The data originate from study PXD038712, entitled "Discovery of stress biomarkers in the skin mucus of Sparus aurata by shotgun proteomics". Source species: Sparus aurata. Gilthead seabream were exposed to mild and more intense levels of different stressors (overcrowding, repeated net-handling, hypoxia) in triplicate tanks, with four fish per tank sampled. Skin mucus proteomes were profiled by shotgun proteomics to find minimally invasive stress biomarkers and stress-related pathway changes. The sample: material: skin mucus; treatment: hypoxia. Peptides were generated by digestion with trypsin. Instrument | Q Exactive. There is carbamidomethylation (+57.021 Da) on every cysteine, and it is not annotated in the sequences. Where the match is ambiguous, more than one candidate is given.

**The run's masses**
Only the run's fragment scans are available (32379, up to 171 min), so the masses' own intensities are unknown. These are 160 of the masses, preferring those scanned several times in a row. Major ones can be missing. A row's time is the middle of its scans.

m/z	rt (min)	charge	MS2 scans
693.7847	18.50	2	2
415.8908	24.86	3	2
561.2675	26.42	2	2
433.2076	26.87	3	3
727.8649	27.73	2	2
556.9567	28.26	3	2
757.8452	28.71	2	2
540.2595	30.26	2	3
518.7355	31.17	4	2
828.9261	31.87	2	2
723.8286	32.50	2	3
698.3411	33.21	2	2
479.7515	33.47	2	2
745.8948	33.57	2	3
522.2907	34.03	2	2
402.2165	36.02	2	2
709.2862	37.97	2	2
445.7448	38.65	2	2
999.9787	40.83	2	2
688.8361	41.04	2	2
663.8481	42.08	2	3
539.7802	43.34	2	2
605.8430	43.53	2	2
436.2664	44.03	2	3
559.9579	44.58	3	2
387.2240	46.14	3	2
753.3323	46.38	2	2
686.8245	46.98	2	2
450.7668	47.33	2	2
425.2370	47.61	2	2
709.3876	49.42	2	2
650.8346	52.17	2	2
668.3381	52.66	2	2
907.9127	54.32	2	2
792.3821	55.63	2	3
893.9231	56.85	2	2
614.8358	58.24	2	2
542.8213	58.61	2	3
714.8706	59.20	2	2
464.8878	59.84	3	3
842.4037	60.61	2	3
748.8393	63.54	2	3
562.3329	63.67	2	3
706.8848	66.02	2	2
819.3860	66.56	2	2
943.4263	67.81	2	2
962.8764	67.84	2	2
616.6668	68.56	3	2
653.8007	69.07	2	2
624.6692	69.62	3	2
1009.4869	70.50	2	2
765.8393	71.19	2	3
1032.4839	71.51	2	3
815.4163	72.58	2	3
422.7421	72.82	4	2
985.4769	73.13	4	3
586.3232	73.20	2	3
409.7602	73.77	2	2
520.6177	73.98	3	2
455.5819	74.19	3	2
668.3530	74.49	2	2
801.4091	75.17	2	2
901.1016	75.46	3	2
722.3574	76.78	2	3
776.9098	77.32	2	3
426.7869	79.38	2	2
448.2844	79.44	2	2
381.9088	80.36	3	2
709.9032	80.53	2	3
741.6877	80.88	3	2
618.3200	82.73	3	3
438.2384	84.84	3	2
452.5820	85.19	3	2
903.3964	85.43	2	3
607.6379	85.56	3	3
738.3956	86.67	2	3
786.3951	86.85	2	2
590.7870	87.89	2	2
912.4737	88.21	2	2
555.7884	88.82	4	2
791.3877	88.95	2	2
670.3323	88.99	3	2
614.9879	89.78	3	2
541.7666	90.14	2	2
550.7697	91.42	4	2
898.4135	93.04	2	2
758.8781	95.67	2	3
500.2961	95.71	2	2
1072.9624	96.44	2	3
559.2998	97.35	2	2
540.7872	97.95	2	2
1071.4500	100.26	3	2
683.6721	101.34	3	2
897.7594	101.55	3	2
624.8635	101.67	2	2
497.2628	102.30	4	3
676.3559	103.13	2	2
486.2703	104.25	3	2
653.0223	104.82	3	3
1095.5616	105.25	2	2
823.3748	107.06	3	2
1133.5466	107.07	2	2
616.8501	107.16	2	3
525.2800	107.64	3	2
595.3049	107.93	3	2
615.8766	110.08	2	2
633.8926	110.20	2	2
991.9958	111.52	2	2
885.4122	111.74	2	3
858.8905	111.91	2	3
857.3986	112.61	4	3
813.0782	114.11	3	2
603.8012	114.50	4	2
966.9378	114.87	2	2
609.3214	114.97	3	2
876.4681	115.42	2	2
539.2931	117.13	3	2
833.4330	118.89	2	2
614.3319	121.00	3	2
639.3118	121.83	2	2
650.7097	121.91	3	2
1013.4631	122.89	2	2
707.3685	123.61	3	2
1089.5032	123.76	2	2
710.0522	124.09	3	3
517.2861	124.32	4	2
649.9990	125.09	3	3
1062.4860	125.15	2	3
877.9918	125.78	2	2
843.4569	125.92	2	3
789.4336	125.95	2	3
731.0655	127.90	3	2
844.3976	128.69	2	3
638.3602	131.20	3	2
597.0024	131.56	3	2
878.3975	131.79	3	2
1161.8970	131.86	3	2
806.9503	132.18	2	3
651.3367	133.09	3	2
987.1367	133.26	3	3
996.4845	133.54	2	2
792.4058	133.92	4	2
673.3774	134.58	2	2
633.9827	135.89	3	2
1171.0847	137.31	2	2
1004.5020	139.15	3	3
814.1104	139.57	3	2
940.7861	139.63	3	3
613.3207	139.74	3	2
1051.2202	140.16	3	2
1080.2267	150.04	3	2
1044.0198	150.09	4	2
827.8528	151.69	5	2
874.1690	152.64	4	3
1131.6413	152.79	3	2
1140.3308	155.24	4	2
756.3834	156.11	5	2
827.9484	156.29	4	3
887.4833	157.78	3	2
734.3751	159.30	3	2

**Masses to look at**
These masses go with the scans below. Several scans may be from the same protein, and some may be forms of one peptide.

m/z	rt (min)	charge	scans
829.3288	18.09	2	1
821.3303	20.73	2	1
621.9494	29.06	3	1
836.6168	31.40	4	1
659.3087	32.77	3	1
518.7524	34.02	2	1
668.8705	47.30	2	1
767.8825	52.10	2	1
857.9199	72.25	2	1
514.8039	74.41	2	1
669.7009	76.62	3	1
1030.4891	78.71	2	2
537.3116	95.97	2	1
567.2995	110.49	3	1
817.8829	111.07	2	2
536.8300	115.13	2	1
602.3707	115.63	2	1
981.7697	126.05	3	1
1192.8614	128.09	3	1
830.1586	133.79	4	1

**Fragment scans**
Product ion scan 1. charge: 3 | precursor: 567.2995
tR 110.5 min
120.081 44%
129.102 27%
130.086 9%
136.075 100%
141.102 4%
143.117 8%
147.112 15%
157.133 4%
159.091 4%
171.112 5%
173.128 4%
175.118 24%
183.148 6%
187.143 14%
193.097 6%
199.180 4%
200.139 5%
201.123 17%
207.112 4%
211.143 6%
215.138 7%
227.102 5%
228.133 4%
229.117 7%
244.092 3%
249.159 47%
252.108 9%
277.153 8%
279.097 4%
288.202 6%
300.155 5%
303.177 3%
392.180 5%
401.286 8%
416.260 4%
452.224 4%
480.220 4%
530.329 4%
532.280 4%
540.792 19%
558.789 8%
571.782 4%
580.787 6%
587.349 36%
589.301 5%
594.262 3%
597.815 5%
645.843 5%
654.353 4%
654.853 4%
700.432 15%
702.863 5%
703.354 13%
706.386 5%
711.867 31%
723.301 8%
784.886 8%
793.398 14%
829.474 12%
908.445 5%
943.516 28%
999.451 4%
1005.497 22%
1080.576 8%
Peaks accounted for: nothing assigned
Putative peptide: unidentified

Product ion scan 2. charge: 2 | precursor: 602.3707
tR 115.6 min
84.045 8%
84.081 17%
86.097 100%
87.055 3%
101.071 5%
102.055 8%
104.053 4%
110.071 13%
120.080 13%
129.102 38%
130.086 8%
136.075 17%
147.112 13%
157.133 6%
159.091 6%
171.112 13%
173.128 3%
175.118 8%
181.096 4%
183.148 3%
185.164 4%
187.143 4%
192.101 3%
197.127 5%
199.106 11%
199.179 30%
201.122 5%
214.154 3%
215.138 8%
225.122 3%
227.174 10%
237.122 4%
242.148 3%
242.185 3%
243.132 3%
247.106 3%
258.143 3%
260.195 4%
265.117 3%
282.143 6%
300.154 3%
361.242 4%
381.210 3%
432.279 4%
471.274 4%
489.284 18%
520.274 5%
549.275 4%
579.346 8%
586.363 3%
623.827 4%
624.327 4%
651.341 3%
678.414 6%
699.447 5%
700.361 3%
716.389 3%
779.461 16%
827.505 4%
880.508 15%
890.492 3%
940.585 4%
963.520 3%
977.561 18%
Peaks accounted for: 147.112 = y1, 260.195 = y2, 361.242 = y3, 432.279 = y4, 579.346 = y5, 678.414 = y6, 779.461 = y7, 880.508 = y8, 977.561 = y9, 489.284 = y9++, 227.174 = b2, 129.102 = y1-H2O, 130.086 = y1-NH3, 242.185 = y2-H2O, 199.179 = a2, 171.112 = internal PT-CO, 173.128 = internal TV-CO, 181.096 = internal PT-H2O, 187.143 = internal TL-CO, 197.127 = internal TL-H2O, 199.106 = internal PT, 201.122 = internal TV, 215.138 = internal TL, 282.143 = internal PTT-H2O, 300.154 = internal PTT, 84.081 = imm K-NH3, 86.097 = imm L/I, 120.080 = imm F
Putative peptide: ILPTTVFATLK (confidence 99%)

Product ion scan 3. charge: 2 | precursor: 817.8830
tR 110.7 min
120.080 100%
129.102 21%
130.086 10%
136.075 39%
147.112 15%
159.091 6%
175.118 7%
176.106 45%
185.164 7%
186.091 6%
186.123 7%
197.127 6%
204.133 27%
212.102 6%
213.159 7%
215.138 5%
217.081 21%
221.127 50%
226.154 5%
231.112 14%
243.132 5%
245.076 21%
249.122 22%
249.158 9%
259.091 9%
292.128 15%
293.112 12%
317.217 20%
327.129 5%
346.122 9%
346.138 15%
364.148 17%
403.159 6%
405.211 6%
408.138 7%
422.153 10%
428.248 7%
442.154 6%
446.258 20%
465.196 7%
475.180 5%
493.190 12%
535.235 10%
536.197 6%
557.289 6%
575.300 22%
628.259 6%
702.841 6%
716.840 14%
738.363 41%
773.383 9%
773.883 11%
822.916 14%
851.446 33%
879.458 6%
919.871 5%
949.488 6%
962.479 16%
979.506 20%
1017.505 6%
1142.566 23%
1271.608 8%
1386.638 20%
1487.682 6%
Peaks accounted for: 147.112 = y1, 204.133 = y2, 317.217 = y3, 446.258 = y4, 575.300 = y5, 738.363 = y6, 851.446 = y7, 979.506 = y8, 1142.566 = y9, 1271.608 = y10, 1386.638 = y11, 1487.682 = y12, 249.122 = b2, 364.148 = b3, 493.190 = b4, 129.102 = y1-H2O, 130.086 = y1-NH3, 186.123 = y2-H2O, 428.248 = y4-H2O, 557.289 = y5-H2O, 962.479 = y8-NH3, 231.112 = b2-H2O, 346.138 = b3-H2O, 475.180 = b4-H2O, 221.127 = a2, 465.196 = a4, 215.138 = internal EL-CO, 217.081 = internal TD, 243.132 = internal EL, 245.076 = internal DE, 259.091 = internal EE, 292.128 = internal YQ, 293.112 = internal EY, 346.122 = internal TDE, 405.211 = internal YQL, 408.138 = internal DEY, 422.153 = internal YEE, 535.235 = internal LYEE, 536.197 = internal DEYQ, 120.080 = imm F, 136.075 = imm Y
Putative peptide: FTDEYQLYEELGK (confidence 99%)

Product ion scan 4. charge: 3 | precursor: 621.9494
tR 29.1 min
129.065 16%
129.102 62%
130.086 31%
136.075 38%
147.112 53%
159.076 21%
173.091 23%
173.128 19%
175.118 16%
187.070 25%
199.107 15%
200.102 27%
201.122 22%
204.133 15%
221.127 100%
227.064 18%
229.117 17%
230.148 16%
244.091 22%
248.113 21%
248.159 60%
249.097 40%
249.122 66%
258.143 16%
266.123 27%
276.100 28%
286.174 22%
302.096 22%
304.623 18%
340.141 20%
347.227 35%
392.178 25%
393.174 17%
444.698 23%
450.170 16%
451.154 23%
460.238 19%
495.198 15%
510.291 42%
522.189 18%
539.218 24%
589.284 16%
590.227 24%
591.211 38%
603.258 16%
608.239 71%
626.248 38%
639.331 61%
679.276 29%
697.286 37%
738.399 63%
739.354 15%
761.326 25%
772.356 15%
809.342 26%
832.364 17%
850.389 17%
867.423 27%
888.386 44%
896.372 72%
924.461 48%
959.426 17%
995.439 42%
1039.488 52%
Peaks accounted for: 147.112 = y1, 248.159 = y2, 347.227 = y3, 510.291 = y4, 639.331 = y5, 738.399 = y6, 924.461 = y8, 1039.488 = y9, 266.123 = b2, 539.218 = b5, 626.248 = b6, 697.286 = b7, 129.102 = y1-H2O, 130.086 = y1-NH3, 230.148 = y2-H2O, 248.113 = b2-H2O, 249.097 = b2-NH3, 450.170 = b4-H2O, 451.154 = b4-NH3, 522.189 = b5-NH3, 608.239 = b6-H2O, 304.623 = b6-H2O++, 679.276 = b7-H2O, 340.141 = b7-H2O++, 159.076 = internal AS, 173.128 = internal VT-CO, 187.070 = internal DA, 200.102 = internal AQ, 201.122 = internal VT, 229.117 = internal EV, 244.091 = internal QD, 302.096 = internal DGE, 392.178 = internal VEY, 136.075 = imm Y
Putative peptide: QHSDASAQDGEVEYVTK (confidence 99%)

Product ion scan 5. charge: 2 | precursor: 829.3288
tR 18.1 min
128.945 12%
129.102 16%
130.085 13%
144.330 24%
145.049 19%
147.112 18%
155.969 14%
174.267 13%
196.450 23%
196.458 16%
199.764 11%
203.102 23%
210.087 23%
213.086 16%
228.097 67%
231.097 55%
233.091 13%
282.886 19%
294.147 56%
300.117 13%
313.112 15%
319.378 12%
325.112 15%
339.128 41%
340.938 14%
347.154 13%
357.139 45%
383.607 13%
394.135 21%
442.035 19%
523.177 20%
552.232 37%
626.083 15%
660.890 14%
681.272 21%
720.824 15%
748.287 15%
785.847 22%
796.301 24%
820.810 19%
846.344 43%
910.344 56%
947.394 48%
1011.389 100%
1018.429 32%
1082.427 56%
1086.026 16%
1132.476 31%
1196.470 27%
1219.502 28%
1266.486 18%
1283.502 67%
Peaks accounted for: 147.112 = y1, 294.147 = y2, 552.232 = y4, 681.272 = y5, 796.301 = y6, 910.344 = y7, 1011.389 = y8, 1082.427 = y9, 1196.470 = y10, 1283.502 = y11, 129.102 = y1-H2O, 130.085 = y1-NH3, 846.344 = y7-CH4SO, 947.394 = y8-CH4SO, 1018.429 = y9-CH4SO, 1132.476 = y10-CH4SO, 1219.502 = y11-CH4SO, 1266.486 = y11-NH3, 748.287 = y13-H2O++, 228.097 = b3-H2O, 357.139 = b4-H2O, 820.810 = prec-NH3++, 203.102 = internal TE-CO, 213.086 = internal TE-H2O, 231.097 = internal TE
Putative peptide: GSTESNATNDEEEM[Oxidation]K (confidence 99%)

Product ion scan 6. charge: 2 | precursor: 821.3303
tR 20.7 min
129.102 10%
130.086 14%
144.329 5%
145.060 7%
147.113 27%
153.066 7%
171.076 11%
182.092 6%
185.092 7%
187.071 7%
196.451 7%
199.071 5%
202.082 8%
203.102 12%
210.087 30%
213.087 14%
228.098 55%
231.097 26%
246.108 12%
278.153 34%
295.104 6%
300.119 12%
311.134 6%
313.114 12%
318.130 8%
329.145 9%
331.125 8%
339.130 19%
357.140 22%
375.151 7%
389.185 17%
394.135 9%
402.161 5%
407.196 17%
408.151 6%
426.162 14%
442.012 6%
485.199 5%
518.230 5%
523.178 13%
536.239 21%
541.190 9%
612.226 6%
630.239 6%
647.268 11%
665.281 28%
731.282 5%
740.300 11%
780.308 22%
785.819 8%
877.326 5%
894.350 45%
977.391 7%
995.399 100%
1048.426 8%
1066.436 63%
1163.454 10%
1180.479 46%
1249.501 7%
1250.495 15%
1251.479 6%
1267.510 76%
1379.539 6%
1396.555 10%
Against scan 5, the neutral mass is about 16.00 Da lighter. Shared peaks include that scan's y1. Shifted by that mass: that scan's y2 to 278.153, y4 to 536.239, y5 to 665.281, y6 to 780.308, y7 to 894.350.
Peaks accounted for: 147.113 = y1, 278.153 = y2, 407.196 = y3, 536.239 = y4, 665.281 = y5, 780.308 = y6, 894.350 = y7, 995.399 = y8, 1066.436 = y9, 1180.479 = y10, 1267.510 = y11, 1396.555 = y12, 145.060 = b2, 246.108 = b3, 375.151 = b4, 647.268 = b7, 129.102 = y1-H2O, 130.086 = y1-NH3, 389.185 = y3-H2O, 518.230 = y4-H2O, 877.326 = y7-NH3, 1048.426 = y9-H2O, 1163.454 = y10-NH3, 1249.501 = y11-H2O, 1250.495 = y11-NH3, 1379.539 = y12-NH3, 740.300 = y13-H2O++, 228.098 = b3-H2O, 357.140 = b4-H2O, 630.239 = b7-NH3, 731.282 = b8-NH3, 202.082 = internal SN, 203.102 = internal TE-CO, 213.087 = internal TE-H2O, 231.097 = internal TE, 300.119 = internal STE-H2O, 313.114 = internal ESN-H2O, 318.130 = internal STE, 331.125 = internal ESN, 402.161 = internal ESNA
Putative peptide: GSTESNATNDEEEMK (confidence 99%)

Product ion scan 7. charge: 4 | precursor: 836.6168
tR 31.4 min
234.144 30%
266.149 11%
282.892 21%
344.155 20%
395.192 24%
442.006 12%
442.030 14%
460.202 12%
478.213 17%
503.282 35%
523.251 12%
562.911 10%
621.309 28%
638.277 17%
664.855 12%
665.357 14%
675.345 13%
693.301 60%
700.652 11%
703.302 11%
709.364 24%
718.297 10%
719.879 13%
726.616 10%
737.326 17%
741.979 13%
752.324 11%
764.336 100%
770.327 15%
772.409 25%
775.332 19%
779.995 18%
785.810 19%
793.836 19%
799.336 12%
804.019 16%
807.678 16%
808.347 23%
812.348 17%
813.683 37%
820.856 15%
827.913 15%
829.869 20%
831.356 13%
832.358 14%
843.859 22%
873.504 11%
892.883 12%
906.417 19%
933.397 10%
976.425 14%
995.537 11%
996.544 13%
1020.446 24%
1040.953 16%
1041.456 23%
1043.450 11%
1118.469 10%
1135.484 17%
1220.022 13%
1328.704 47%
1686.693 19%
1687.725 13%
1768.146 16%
Peaks accounted for: 234.144 = y2, 478.213 = y4, 693.301 = y6, 764.336 = y7, 906.417 = y9, 1020.446 = y10, 1135.484 = y11, 460.202 = b5, 808.347 = b14++, 1686.693 = b15, 843.859 = b15++, 562.911 = b15+++, 976.425 = b18++, 1040.953 = b19++, 775.332 = b21+++, 1118.469 = y11-NH3, 820.856 = y16-NH3++, 799.336 = b14-H2O++, 832.358 = prec-NH3++++, 266.149 = internal APP, 395.192 = internal PPAE, 523.251 = internal PPAEQ, 638.277 = internal PPAEQD, 1041.456 = b19++ isotope
Putative peptide: TPSSSSTTYHEHYHAPPAEQDNAAASQEDSK (confidence 90%)

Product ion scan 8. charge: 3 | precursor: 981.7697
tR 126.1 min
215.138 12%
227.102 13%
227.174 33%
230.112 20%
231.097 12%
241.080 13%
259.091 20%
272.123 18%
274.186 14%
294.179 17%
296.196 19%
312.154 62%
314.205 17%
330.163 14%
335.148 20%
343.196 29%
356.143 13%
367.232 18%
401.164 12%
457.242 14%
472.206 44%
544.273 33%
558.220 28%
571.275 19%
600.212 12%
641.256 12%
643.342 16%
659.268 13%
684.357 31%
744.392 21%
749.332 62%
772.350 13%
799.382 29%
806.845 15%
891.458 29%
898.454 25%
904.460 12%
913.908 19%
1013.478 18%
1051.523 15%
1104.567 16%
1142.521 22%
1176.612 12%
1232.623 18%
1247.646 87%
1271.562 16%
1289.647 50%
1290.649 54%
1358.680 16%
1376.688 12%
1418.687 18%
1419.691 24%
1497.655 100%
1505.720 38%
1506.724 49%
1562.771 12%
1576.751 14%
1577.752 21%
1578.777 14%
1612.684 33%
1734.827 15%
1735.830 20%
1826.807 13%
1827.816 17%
Peaks accounted for: 335.148 = y2, 472.206 = y3, 571.275 = y4, 684.357 = y5, 799.382 = y6, 898.454 = y7, 1013.478 = y8, 1142.521 = y9, 1271.562 = y10, 1497.655 = y12, 749.332 = y12++, 1612.684 = y13, 806.845 = y13++, 1826.807 = y15, 913.908 = y15++, 259.091 = b2, 241.080 = b2-H2O, 231.097 = a2, 312.154 = internal PVD, 330.163 = internal DTI, 356.143 = internal PEE, 558.220 = internal PVDMD, 600.212 = internal PEEED, 659.268 = internal PVDMDT, 1827.816 = y15 isotope
Putative peptide: EESPVDMDTITLDPEEEDVDLVHCR (confidence 99%)
Likely interfering peptide: IISAASEGGANVFTVSYFK, 2+, precursor 981.01. Ions: 227.174 = b2, 294.179 = y2, 314.205 = b3, 457.242 = y3, 544.273 = y4, 643.342 = y5, 744.392 = y6, 891.458 = y7, 1104.567 = y9, 1232.623 = y11, 1289.647 = y12, 1418.687 = y13, 1505.720 = y14, 1576.751 = y15, 1734.827 = y17

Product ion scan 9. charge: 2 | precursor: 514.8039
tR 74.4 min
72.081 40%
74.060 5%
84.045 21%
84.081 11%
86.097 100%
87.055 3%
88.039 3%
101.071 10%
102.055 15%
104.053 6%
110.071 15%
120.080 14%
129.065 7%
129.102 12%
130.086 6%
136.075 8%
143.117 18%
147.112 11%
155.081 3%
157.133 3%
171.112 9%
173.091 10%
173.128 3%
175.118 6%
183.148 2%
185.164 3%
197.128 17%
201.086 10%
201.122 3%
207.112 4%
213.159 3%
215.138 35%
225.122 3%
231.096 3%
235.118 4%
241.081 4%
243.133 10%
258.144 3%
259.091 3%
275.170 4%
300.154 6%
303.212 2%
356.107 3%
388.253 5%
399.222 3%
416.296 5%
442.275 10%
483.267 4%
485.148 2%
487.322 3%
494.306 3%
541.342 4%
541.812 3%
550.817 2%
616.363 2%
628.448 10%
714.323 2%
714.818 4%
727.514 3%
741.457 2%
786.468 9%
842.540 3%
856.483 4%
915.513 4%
Peaks accounted for: 147.112 = y1, 275.170 = y2, 388.253 = y3, 487.322 = y4, 616.363 = y5, 786.468 = y7, 915.513 = y8, 243.133 = b2, 300.154 = b3, 129.102 = y1-H2O, 130.086 = y1-NH3, 258.144 = y2-NH3, 225.122 = b2-H2O, 215.138 = a2, 143.117 = internal GL-CO, 171.112 = internal GL, 185.164 = internal VL-CO, 213.159 = internal VL, 399.222 = internal GLEV, 72.081 = imm V, 84.045 = imm E-H2O, 84.081 = imm K-NH3, 86.097 = imm L/I, 101.071 = imm Q, 102.055 = imm E
Putative peptide: IEGLEVLQK (confidence 99%)

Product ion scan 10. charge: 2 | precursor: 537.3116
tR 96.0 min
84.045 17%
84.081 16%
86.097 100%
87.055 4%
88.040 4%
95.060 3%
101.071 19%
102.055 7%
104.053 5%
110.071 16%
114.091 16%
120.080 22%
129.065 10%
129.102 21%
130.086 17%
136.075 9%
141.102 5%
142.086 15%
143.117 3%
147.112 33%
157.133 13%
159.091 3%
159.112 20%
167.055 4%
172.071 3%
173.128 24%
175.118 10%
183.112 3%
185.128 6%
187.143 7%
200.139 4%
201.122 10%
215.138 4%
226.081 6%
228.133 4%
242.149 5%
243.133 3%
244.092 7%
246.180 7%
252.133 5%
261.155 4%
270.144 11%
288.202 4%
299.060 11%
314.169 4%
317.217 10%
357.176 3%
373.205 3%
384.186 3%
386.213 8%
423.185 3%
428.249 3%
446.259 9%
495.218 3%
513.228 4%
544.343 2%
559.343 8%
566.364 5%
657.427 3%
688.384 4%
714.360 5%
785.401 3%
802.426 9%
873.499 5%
Peaks accounted for: 147.112 = y1, 261.155 = y2, 544.343 = y5, 657.427 = y6, 873.499 = y8, 201.122 = b2, 129.102 = y1-H2O, 130.086 = y1-NH3, 428.249 = y8-H2O++, 183.112 = b2-H2O, 173.128 = a2, 84.081 = imm K-NH3, 86.097 = imm L/I, 87.055 = imm N, 88.040 = imm D
Putative peptide: SLTDLGLLNK (confidence 80%)

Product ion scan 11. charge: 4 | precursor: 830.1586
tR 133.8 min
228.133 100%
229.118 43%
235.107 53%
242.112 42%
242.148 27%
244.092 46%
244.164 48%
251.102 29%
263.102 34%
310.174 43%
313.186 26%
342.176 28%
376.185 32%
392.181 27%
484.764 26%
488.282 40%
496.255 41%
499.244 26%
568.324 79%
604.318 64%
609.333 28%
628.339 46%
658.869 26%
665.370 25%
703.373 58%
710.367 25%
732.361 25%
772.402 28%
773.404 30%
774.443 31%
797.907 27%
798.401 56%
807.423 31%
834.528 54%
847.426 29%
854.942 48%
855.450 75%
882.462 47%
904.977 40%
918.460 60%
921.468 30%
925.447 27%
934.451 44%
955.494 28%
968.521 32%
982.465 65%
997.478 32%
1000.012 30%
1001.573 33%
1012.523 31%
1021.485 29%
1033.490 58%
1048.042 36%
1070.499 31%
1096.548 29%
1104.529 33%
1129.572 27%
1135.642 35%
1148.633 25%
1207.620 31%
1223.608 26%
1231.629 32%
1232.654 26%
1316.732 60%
Peaks accounted for: 488.282 = y4, 703.373 = y6, 918.460 = y8, 1033.490 = y9, 1104.529 = y10, 229.118 = b2, 1021.485 = y19-H2O++, 797.907 = b15-H2O++, 798.401 = b15-H2O++ isotope
Putative peptide: EVDVSPEHLLHAATLIDQQDADSQSQALER at M+2 (confidence 55%)

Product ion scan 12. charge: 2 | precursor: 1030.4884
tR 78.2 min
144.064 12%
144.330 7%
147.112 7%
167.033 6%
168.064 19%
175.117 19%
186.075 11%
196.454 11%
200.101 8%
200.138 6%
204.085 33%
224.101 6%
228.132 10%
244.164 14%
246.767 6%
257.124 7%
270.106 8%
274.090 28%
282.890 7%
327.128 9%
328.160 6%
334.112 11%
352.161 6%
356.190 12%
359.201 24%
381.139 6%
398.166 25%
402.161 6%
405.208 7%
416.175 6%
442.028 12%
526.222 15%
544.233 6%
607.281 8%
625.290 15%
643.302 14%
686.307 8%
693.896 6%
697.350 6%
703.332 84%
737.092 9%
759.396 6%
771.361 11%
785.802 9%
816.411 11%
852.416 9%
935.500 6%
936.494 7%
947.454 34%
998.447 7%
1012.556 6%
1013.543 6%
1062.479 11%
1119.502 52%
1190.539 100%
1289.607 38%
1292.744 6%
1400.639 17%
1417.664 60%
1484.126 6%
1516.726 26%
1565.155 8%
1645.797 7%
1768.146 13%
Peaks accounted for: 175.117 = y1, 405.208 = y3, 703.332 = y6, 816.411 = y7, 947.454 = y8, 1062.479 = y9, 1119.502 = y10, 1190.539 = y11, 1289.607 = y12, 1417.664 = y13, 1516.726 = y14, 416.175 = b5, 544.233 = b6, 643.302 = b7, 771.361 = b8, 686.307 = y6-NH3, 1400.639 = y13-NH3, 270.106 = b3-H2O, 327.128 = b4-H2O, 398.166 = b5-H2O, 526.222 = b6-H2O, 625.290 = b7-H2O, 852.416 = b9-H2O, 200.101 = internal AQ, 200.138 = internal QV-CO, 228.132 = internal QV, 257.124 = internal GAQ, 328.160 = internal AGAQ, 356.190 = internal QVQ
Putative peptide: ESAGAQVQVAGDMLPNSTER (confidence 99%)

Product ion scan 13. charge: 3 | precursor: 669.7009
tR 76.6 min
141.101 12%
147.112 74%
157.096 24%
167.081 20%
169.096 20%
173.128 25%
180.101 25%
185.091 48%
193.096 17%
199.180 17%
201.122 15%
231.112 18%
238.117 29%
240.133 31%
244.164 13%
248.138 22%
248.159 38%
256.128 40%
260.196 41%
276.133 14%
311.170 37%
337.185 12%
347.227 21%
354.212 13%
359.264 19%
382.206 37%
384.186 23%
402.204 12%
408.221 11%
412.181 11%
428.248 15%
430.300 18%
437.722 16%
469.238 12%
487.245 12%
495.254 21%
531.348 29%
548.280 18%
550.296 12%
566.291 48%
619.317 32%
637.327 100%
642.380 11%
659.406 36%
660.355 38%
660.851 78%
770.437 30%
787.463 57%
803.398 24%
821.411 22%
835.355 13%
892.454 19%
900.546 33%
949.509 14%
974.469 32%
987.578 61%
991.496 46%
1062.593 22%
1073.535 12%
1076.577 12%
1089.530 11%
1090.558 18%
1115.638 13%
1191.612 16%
Peaks accounted for: 147.112 = y1, 260.196 = y2, 359.264 = y3, 430.300 = y4, 531.348 = y5, 659.406 = y6, 787.463 = y7, 900.546 = y8, 987.578 = y9, 1115.638 = y10, 185.091 = b2, 256.128 = b3, 495.254 = b6, 566.291 = b7, 637.327 = b8, 821.411 = b10, 892.454 = b11, 642.380 = y6-NH3, 770.437 = y7-NH3, 167.081 = b2-H2O, 238.117 = b3-H2O, 548.280 = b7-H2O, 619.317 = b8-H2O, 803.398 = b10-H2O, 1089.530 = b13-H2O, 157.096 = a2, 141.101 = internal PA-CO, 169.096 = internal PA, 173.128 = internal SL-CO, 201.122 = internal SL, 240.133 = internal APA, 311.170 = internal APAA, 337.185 = internal PAPA, 382.206 = internal PAAAA, 384.186 = internal PSAQ, 408.221 = internal PAPAA
Putative peptide: SPAPAAAAPSAQSLQQTAVLK (confidence 99%)

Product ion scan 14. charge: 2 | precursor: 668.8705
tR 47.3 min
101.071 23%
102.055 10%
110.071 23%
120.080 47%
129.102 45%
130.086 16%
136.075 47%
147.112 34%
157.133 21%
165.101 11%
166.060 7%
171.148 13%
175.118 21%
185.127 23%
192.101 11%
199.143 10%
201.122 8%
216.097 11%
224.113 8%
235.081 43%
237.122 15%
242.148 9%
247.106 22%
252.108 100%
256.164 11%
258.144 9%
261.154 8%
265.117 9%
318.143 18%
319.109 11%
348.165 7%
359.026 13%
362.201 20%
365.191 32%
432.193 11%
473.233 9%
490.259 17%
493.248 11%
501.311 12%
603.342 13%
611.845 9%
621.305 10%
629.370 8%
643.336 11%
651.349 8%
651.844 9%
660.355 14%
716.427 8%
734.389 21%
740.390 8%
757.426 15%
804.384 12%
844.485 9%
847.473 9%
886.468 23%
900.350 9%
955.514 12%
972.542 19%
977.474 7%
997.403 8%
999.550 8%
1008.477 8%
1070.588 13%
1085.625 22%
Peaks accounted for: 147.112 = y1, 362.201 = y3, 490.259 = y4, 603.342 = y5, 716.427 = y6, 844.485 = y7, 972.542 = y8, 1085.625 = y9, 611.845 = y10++, 252.108 = b2, 365.191 = b3, 493.248 = b4, 621.305 = b5, 734.389 = b6, 847.473 = b7, 129.102 = y1-H2O, 130.086 = y1-NH3, 258.144 = y2-NH3, 473.233 = y4-NH3, 955.514 = y8-NH3, 235.081 = b2-NH3, 348.165 = b3-NH3, 224.113 = a2, 660.355 = prec-NH3++, 216.097 = internal QS, 242.148 = internal IQ, 101.071 = imm Q, 110.071 = imm H
Putative peptide: NHIQQLIQSQK (confidence 99%)

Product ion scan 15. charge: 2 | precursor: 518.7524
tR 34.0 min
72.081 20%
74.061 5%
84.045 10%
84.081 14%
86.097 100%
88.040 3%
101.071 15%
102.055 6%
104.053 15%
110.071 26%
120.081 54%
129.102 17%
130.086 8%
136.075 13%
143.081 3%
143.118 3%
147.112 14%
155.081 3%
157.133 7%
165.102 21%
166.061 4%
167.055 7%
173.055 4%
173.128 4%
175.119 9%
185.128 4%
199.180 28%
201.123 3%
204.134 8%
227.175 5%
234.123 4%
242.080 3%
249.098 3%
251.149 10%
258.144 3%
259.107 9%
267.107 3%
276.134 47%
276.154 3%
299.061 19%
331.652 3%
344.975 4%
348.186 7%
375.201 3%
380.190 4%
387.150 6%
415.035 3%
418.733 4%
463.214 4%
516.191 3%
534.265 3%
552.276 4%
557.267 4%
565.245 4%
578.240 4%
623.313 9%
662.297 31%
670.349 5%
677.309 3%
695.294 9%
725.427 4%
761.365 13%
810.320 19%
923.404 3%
Peaks accounted for: 147.112 = y1, 276.154 = y2, 565.245 = y5, 662.297 = y6, 331.652 = y6++, 761.365 = y7, 276.134 = b2, 375.201 = b3, 129.102 = y1-H2O, 130.086 = y1-NH3, 258.144 = y2-H2O, 259.107 = b2-NH3, 387.150 = internal PSSD, 516.191 = internal PSSDE, 72.081 = imm V, 84.045 = imm E-H2O, 84.081 = imm K-NH3, 88.040 = imm D, 101.071 = imm Q, 102.055 = imm E, 120.081 = imm F
Putative peptide: FQVPSSDEK (confidence 99%)

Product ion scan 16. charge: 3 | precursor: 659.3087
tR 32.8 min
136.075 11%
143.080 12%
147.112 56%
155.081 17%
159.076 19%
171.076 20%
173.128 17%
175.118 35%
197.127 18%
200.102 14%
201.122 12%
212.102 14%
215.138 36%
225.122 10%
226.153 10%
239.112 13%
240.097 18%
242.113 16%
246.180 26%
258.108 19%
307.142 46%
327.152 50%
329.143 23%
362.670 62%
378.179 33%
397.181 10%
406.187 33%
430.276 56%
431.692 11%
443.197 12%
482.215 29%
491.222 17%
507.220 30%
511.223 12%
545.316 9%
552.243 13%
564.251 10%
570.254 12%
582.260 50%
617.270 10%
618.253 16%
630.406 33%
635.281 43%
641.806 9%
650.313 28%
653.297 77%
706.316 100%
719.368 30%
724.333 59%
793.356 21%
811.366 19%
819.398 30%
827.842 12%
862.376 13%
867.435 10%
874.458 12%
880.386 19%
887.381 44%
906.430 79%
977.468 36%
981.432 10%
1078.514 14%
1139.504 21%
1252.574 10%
Peaks accounted for: 147.112 = y1, 307.142 = y2, 378.179 = y3, 507.220 = y4, 635.281 = y5, 706.316 = y6, 819.398 = y7, 906.430 = y8, 977.468 = y9, 1078.514 = y10, 1252.574 = y12, 239.112 = b2, 511.223 = b5, 582.260 = b6, 653.297 = b7, 327.152 = b7++, 724.333 = b8, 362.670 = b8++, 811.366 = b9, 406.187 = b9++, 617.270 = y5-H2O, 618.253 = y5-NH3, 564.251 = b6-H2O, 793.356 = b9-H2O, 397.181 = b9-H2O++, 880.386 = b10-H2O, 981.432 = b11-H2O, 491.222 = b11-H2O++, 1139.504 = b13-H2O, 570.254 = b13-H2O++, 143.080 = internal AA, 159.076 = internal SA, 173.128 = internal SL-CO, 200.102 = internal AQ, 201.122 = internal SL, 240.097 = internal QE-H2O, 258.108 = internal QE, 329.143 = internal AQE
Putative peptide: HTNSAAAASSTASLAQEACK (confidence 99%)

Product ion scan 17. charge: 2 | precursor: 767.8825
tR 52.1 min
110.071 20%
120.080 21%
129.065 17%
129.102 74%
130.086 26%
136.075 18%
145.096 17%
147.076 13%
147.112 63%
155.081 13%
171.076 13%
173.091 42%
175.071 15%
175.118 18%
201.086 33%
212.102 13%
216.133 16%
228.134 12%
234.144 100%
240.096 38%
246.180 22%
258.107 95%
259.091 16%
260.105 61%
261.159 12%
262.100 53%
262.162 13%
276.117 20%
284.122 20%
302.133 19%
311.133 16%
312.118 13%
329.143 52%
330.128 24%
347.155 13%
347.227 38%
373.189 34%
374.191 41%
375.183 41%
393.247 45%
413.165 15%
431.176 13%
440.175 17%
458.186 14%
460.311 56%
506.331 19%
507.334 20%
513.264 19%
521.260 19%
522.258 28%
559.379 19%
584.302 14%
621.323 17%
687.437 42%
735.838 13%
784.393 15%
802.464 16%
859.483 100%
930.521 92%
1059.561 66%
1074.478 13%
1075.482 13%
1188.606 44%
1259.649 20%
Peaks accounted for: 147.112 = y1, 234.144 = y2, 347.227 = y3, 460.311 = y4, 559.379 = y5, 687.437 = y7, 802.464 = y8, 859.483 = y9, 930.521 = y10, 1059.561 = y11, 1188.606 = y12, 1259.649 = y13, 175.071 = b2, 276.117 = b3, 347.155 = b4, 129.102 = y1-H2O, 130.086 = y1-NH3, 216.133 = y2-H2O, 621.323 = y13-H2O++, 258.107 = b3-H2O, 329.143 = b4-H2O, 458.186 = b5-H2O, 147.076 = a2, 129.065 = internal AG, 145.096 = internal TA-CO, 155.081 = internal TA-H2O, 173.091 = internal TA, 201.086 = internal AE, 228.134 = internal GAV, 259.091 = internal EE, 284.122 = internal TAE-H2O, 302.133 = internal TAE, 312.118 = internal AEE-H2O, 330.128 = internal AEE, 431.176 = internal TAEE
Putative peptide: SSTAEEAGDGAVLISK (confidence 99%)

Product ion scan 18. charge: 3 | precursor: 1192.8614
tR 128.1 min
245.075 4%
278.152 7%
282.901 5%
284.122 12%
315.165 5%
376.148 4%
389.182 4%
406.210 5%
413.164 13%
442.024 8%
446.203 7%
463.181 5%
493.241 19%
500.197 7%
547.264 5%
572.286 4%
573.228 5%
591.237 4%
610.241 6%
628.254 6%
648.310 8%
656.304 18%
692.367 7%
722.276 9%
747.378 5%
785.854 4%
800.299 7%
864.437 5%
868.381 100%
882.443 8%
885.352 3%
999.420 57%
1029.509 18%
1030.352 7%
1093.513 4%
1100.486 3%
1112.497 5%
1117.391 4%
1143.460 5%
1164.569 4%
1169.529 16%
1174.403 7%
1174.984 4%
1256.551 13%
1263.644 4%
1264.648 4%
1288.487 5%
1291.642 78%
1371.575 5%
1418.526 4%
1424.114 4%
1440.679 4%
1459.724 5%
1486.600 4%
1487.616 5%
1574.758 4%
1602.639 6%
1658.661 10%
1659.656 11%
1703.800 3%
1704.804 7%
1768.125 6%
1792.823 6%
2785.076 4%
Peaks accounted for: 278.152 = y2, 406.210 = y3, 493.241 = y4, 656.304 = y5, 868.381 = y7, 999.420 = y8, 1112.497 = y9, 1169.529 = y10, 1256.551 = y11, 1371.575 = y12, 1486.600 = y13, 1658.661 = y15, 1143.460 = y21++, 315.165 = b3, 446.203 = b4, 882.443 = b8, 1029.509 = b9, 1291.642 = b11, 1459.724 = b13, 1574.758 = b14, 1703.800 = b15, 389.182 = y3-NH3, 885.352 = y16-NH3++, 864.437 = b8-H2O, 1263.644 = a11, 245.075 = internal DE, 284.122 = internal PAD, 376.148 = internal PDY, 413.164 = internal PADE, 463.181 = internal PDYS, 500.197 = internal PADES, 547.264 = internal HFYV, 591.237 = internal PDYSQ, 628.254 = internal PADESQ, 722.276 = internal PDYSQM, 1264.648 = a11 isotope, 1487.616 = y13 isotope, 1659.656 = y15 isotope
Putative peptide: VTNMVVTHFYVPADESQGDDDSGIMPDYSQMK (confidence 99%)

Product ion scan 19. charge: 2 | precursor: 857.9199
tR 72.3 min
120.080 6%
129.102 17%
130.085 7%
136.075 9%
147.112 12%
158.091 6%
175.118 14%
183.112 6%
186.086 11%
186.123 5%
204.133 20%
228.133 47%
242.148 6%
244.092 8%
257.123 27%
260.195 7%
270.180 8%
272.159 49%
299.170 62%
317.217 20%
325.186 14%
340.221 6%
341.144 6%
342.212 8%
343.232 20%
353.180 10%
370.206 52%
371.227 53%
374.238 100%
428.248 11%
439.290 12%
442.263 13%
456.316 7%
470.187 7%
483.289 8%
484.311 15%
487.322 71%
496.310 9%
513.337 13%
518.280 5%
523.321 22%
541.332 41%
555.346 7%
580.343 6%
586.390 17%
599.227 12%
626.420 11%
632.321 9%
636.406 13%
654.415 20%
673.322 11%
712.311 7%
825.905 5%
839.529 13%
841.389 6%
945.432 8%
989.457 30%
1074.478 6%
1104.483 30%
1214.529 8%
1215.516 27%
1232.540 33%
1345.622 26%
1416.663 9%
Peaks accounted for: 147.112 = y1, 260.195 = y2, 518.280 = y4, 632.321 = y5, 989.457 = y8, 1104.483 = y9, 1232.540 = y10, 1345.622 = y11, 673.322 = y11++, 1416.663 = y12, 228.133 = b2, 299.170 = b3, 370.206 = b4, 483.289 = b5, 129.102 = y1-H2O, 130.085 = y1-NH3, 371.227 = y3-H2O, 841.389 = y7-NH3, 1214.529 = y10-H2O, 1215.516 = y10-NH3, 353.180 = b4-NH3, 342.212 = a4, 257.123 = internal NAA, 341.144 = internal PEN, 470.187 = internal PENE, 599.227 = internal PENEE, 712.311 = internal PENEEI
Putative peptide: INAAIQDMPENEEIK (confidence 99%)

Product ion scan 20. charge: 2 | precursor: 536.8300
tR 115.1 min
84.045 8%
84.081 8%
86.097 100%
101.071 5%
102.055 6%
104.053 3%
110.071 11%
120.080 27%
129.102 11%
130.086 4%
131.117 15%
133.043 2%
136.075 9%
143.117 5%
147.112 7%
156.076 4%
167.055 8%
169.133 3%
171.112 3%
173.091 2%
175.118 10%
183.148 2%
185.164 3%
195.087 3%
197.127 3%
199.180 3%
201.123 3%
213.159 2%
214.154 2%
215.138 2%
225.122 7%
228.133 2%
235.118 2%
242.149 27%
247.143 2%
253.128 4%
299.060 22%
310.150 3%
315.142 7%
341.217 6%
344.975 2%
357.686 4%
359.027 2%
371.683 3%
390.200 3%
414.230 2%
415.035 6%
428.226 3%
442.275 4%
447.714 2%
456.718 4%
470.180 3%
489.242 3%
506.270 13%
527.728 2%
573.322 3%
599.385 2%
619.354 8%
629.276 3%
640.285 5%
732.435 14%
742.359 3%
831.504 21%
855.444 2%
Peaks accounted for: 175.118 = y1, 506.270 = y4, 619.354 = y5, 732.435 = y6, 831.504 = y7, 242.149 = b2, 341.217 = b3, 489.242 = y4-NH3, 225.122 = b2-NH3, 214.154 = a2, 185.164 = internal VI-CO, 213.159 = internal VI, 228.133 = internal QV, 84.045 = imm Q-NH3, 86.097 = imm L/I, 101.071 = imm Q, 120.080 = imm F
Putative peptide: LQVILPFSR (confidence 99%)
Likely interfering peptide: GHYRDILLGLCGPH, 3+, precursor 536.61. Ions: 156.076 = y1, 195.087 = b2, 253.128 = y2, 310.150 = y3, 470.180 = y4, 629.276 = b5, 640.285 = y6, 742.359 = b6, 855.444 = b7

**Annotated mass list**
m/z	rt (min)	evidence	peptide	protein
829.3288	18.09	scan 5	GSTESNATNDEEEM[Oxidation]K	a variant or close relative of camk2g2
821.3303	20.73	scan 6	GSTESNATNDEEEMK	a variant or close relative of camk2g2
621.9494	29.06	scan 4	QHSDASAQDGEVEYVTK	si:dkey-250d21.1
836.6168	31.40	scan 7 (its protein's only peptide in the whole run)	TPSSSSTTYHEHYHAPPAEQDNAAASQEDSK	COQ9 (rests on one peptide)
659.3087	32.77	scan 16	HTNSAAAASSTASLAQEACK	a variant or close relative of camk2g2
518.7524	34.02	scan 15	FQVPSSDEK	rpz4
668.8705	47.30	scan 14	NHIQQLIQSQK	rpz4
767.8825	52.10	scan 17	SSTAEEAGDGAVLISK	si:dkey-250d21.1
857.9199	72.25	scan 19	INAAIQDMPENEEIK	CDK5RAP3
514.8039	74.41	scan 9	IEGLEVLQK	ppp1r7
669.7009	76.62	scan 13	SPAPAAAAPSAQSLQQTAVLK	hcfc1a
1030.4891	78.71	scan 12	ESAGAQVQVAGDMLPNSTER	Poly(rC) binding protein 2 (A0A671WBR0)
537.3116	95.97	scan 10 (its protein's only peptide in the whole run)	SLTDLGLLNK (uncertain)	sacs2, if the peptide is right (rests on one peptide)
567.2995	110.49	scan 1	no label	-
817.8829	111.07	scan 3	FTDEYQLYEELGK	camk2g2
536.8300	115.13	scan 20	LQVILPFSR	si:dkey-250d21.1
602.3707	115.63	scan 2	ILPTTVFATLK	si:dkey-250d21.1
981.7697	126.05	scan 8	EESPVDMDTITLDPEEEDVDLVHCR	ppp1r7
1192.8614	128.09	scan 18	VTNMVVTHFYVPADESQGDDDSGIMPDYSQMK	hcfc1a
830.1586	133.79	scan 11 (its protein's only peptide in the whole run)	EVDVSPEHLLHAATLIDQQDADSQSQALER at M+2 (uncertain)	sacs2, if the peptide is right (rests on one peptide)

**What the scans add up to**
- Scans 2, 4, 17 and 20: 4 peptides of Uncharacterized LOC115594137 (si:dkey-250d21.1, A0A671VPK0). These scans cover residues 621-631, 789-805, 2115-2130 and 2411-2419 of its 2448 residues.
- Scans 3, 5, 6 and 16: 3 peptides of calcium/calmodulin-dependent protein kinase (camk2g2, A0A671XRV2) or of its close relatives.
- Scans 8 and 9: 2 peptides of Protein phosphatase 1 regulatory subunit 7 (ppp1r7, A0A671UUD8). These scans cover residues 83-107 and 111-119 of its 380 residues.
- Scans 13 and 18: 2 peptides of Host cell factor 1 (hcfc1a, A0A671W5X0). These scans cover residues 427-447 and 1498-1529 of its 1711 residues.
- Scans 14 and 15: 2 peptides of Rapunzel 4 (rpz4, A0A671W923). These scans cover residues 300-308 and 325-335 of its 391 residues.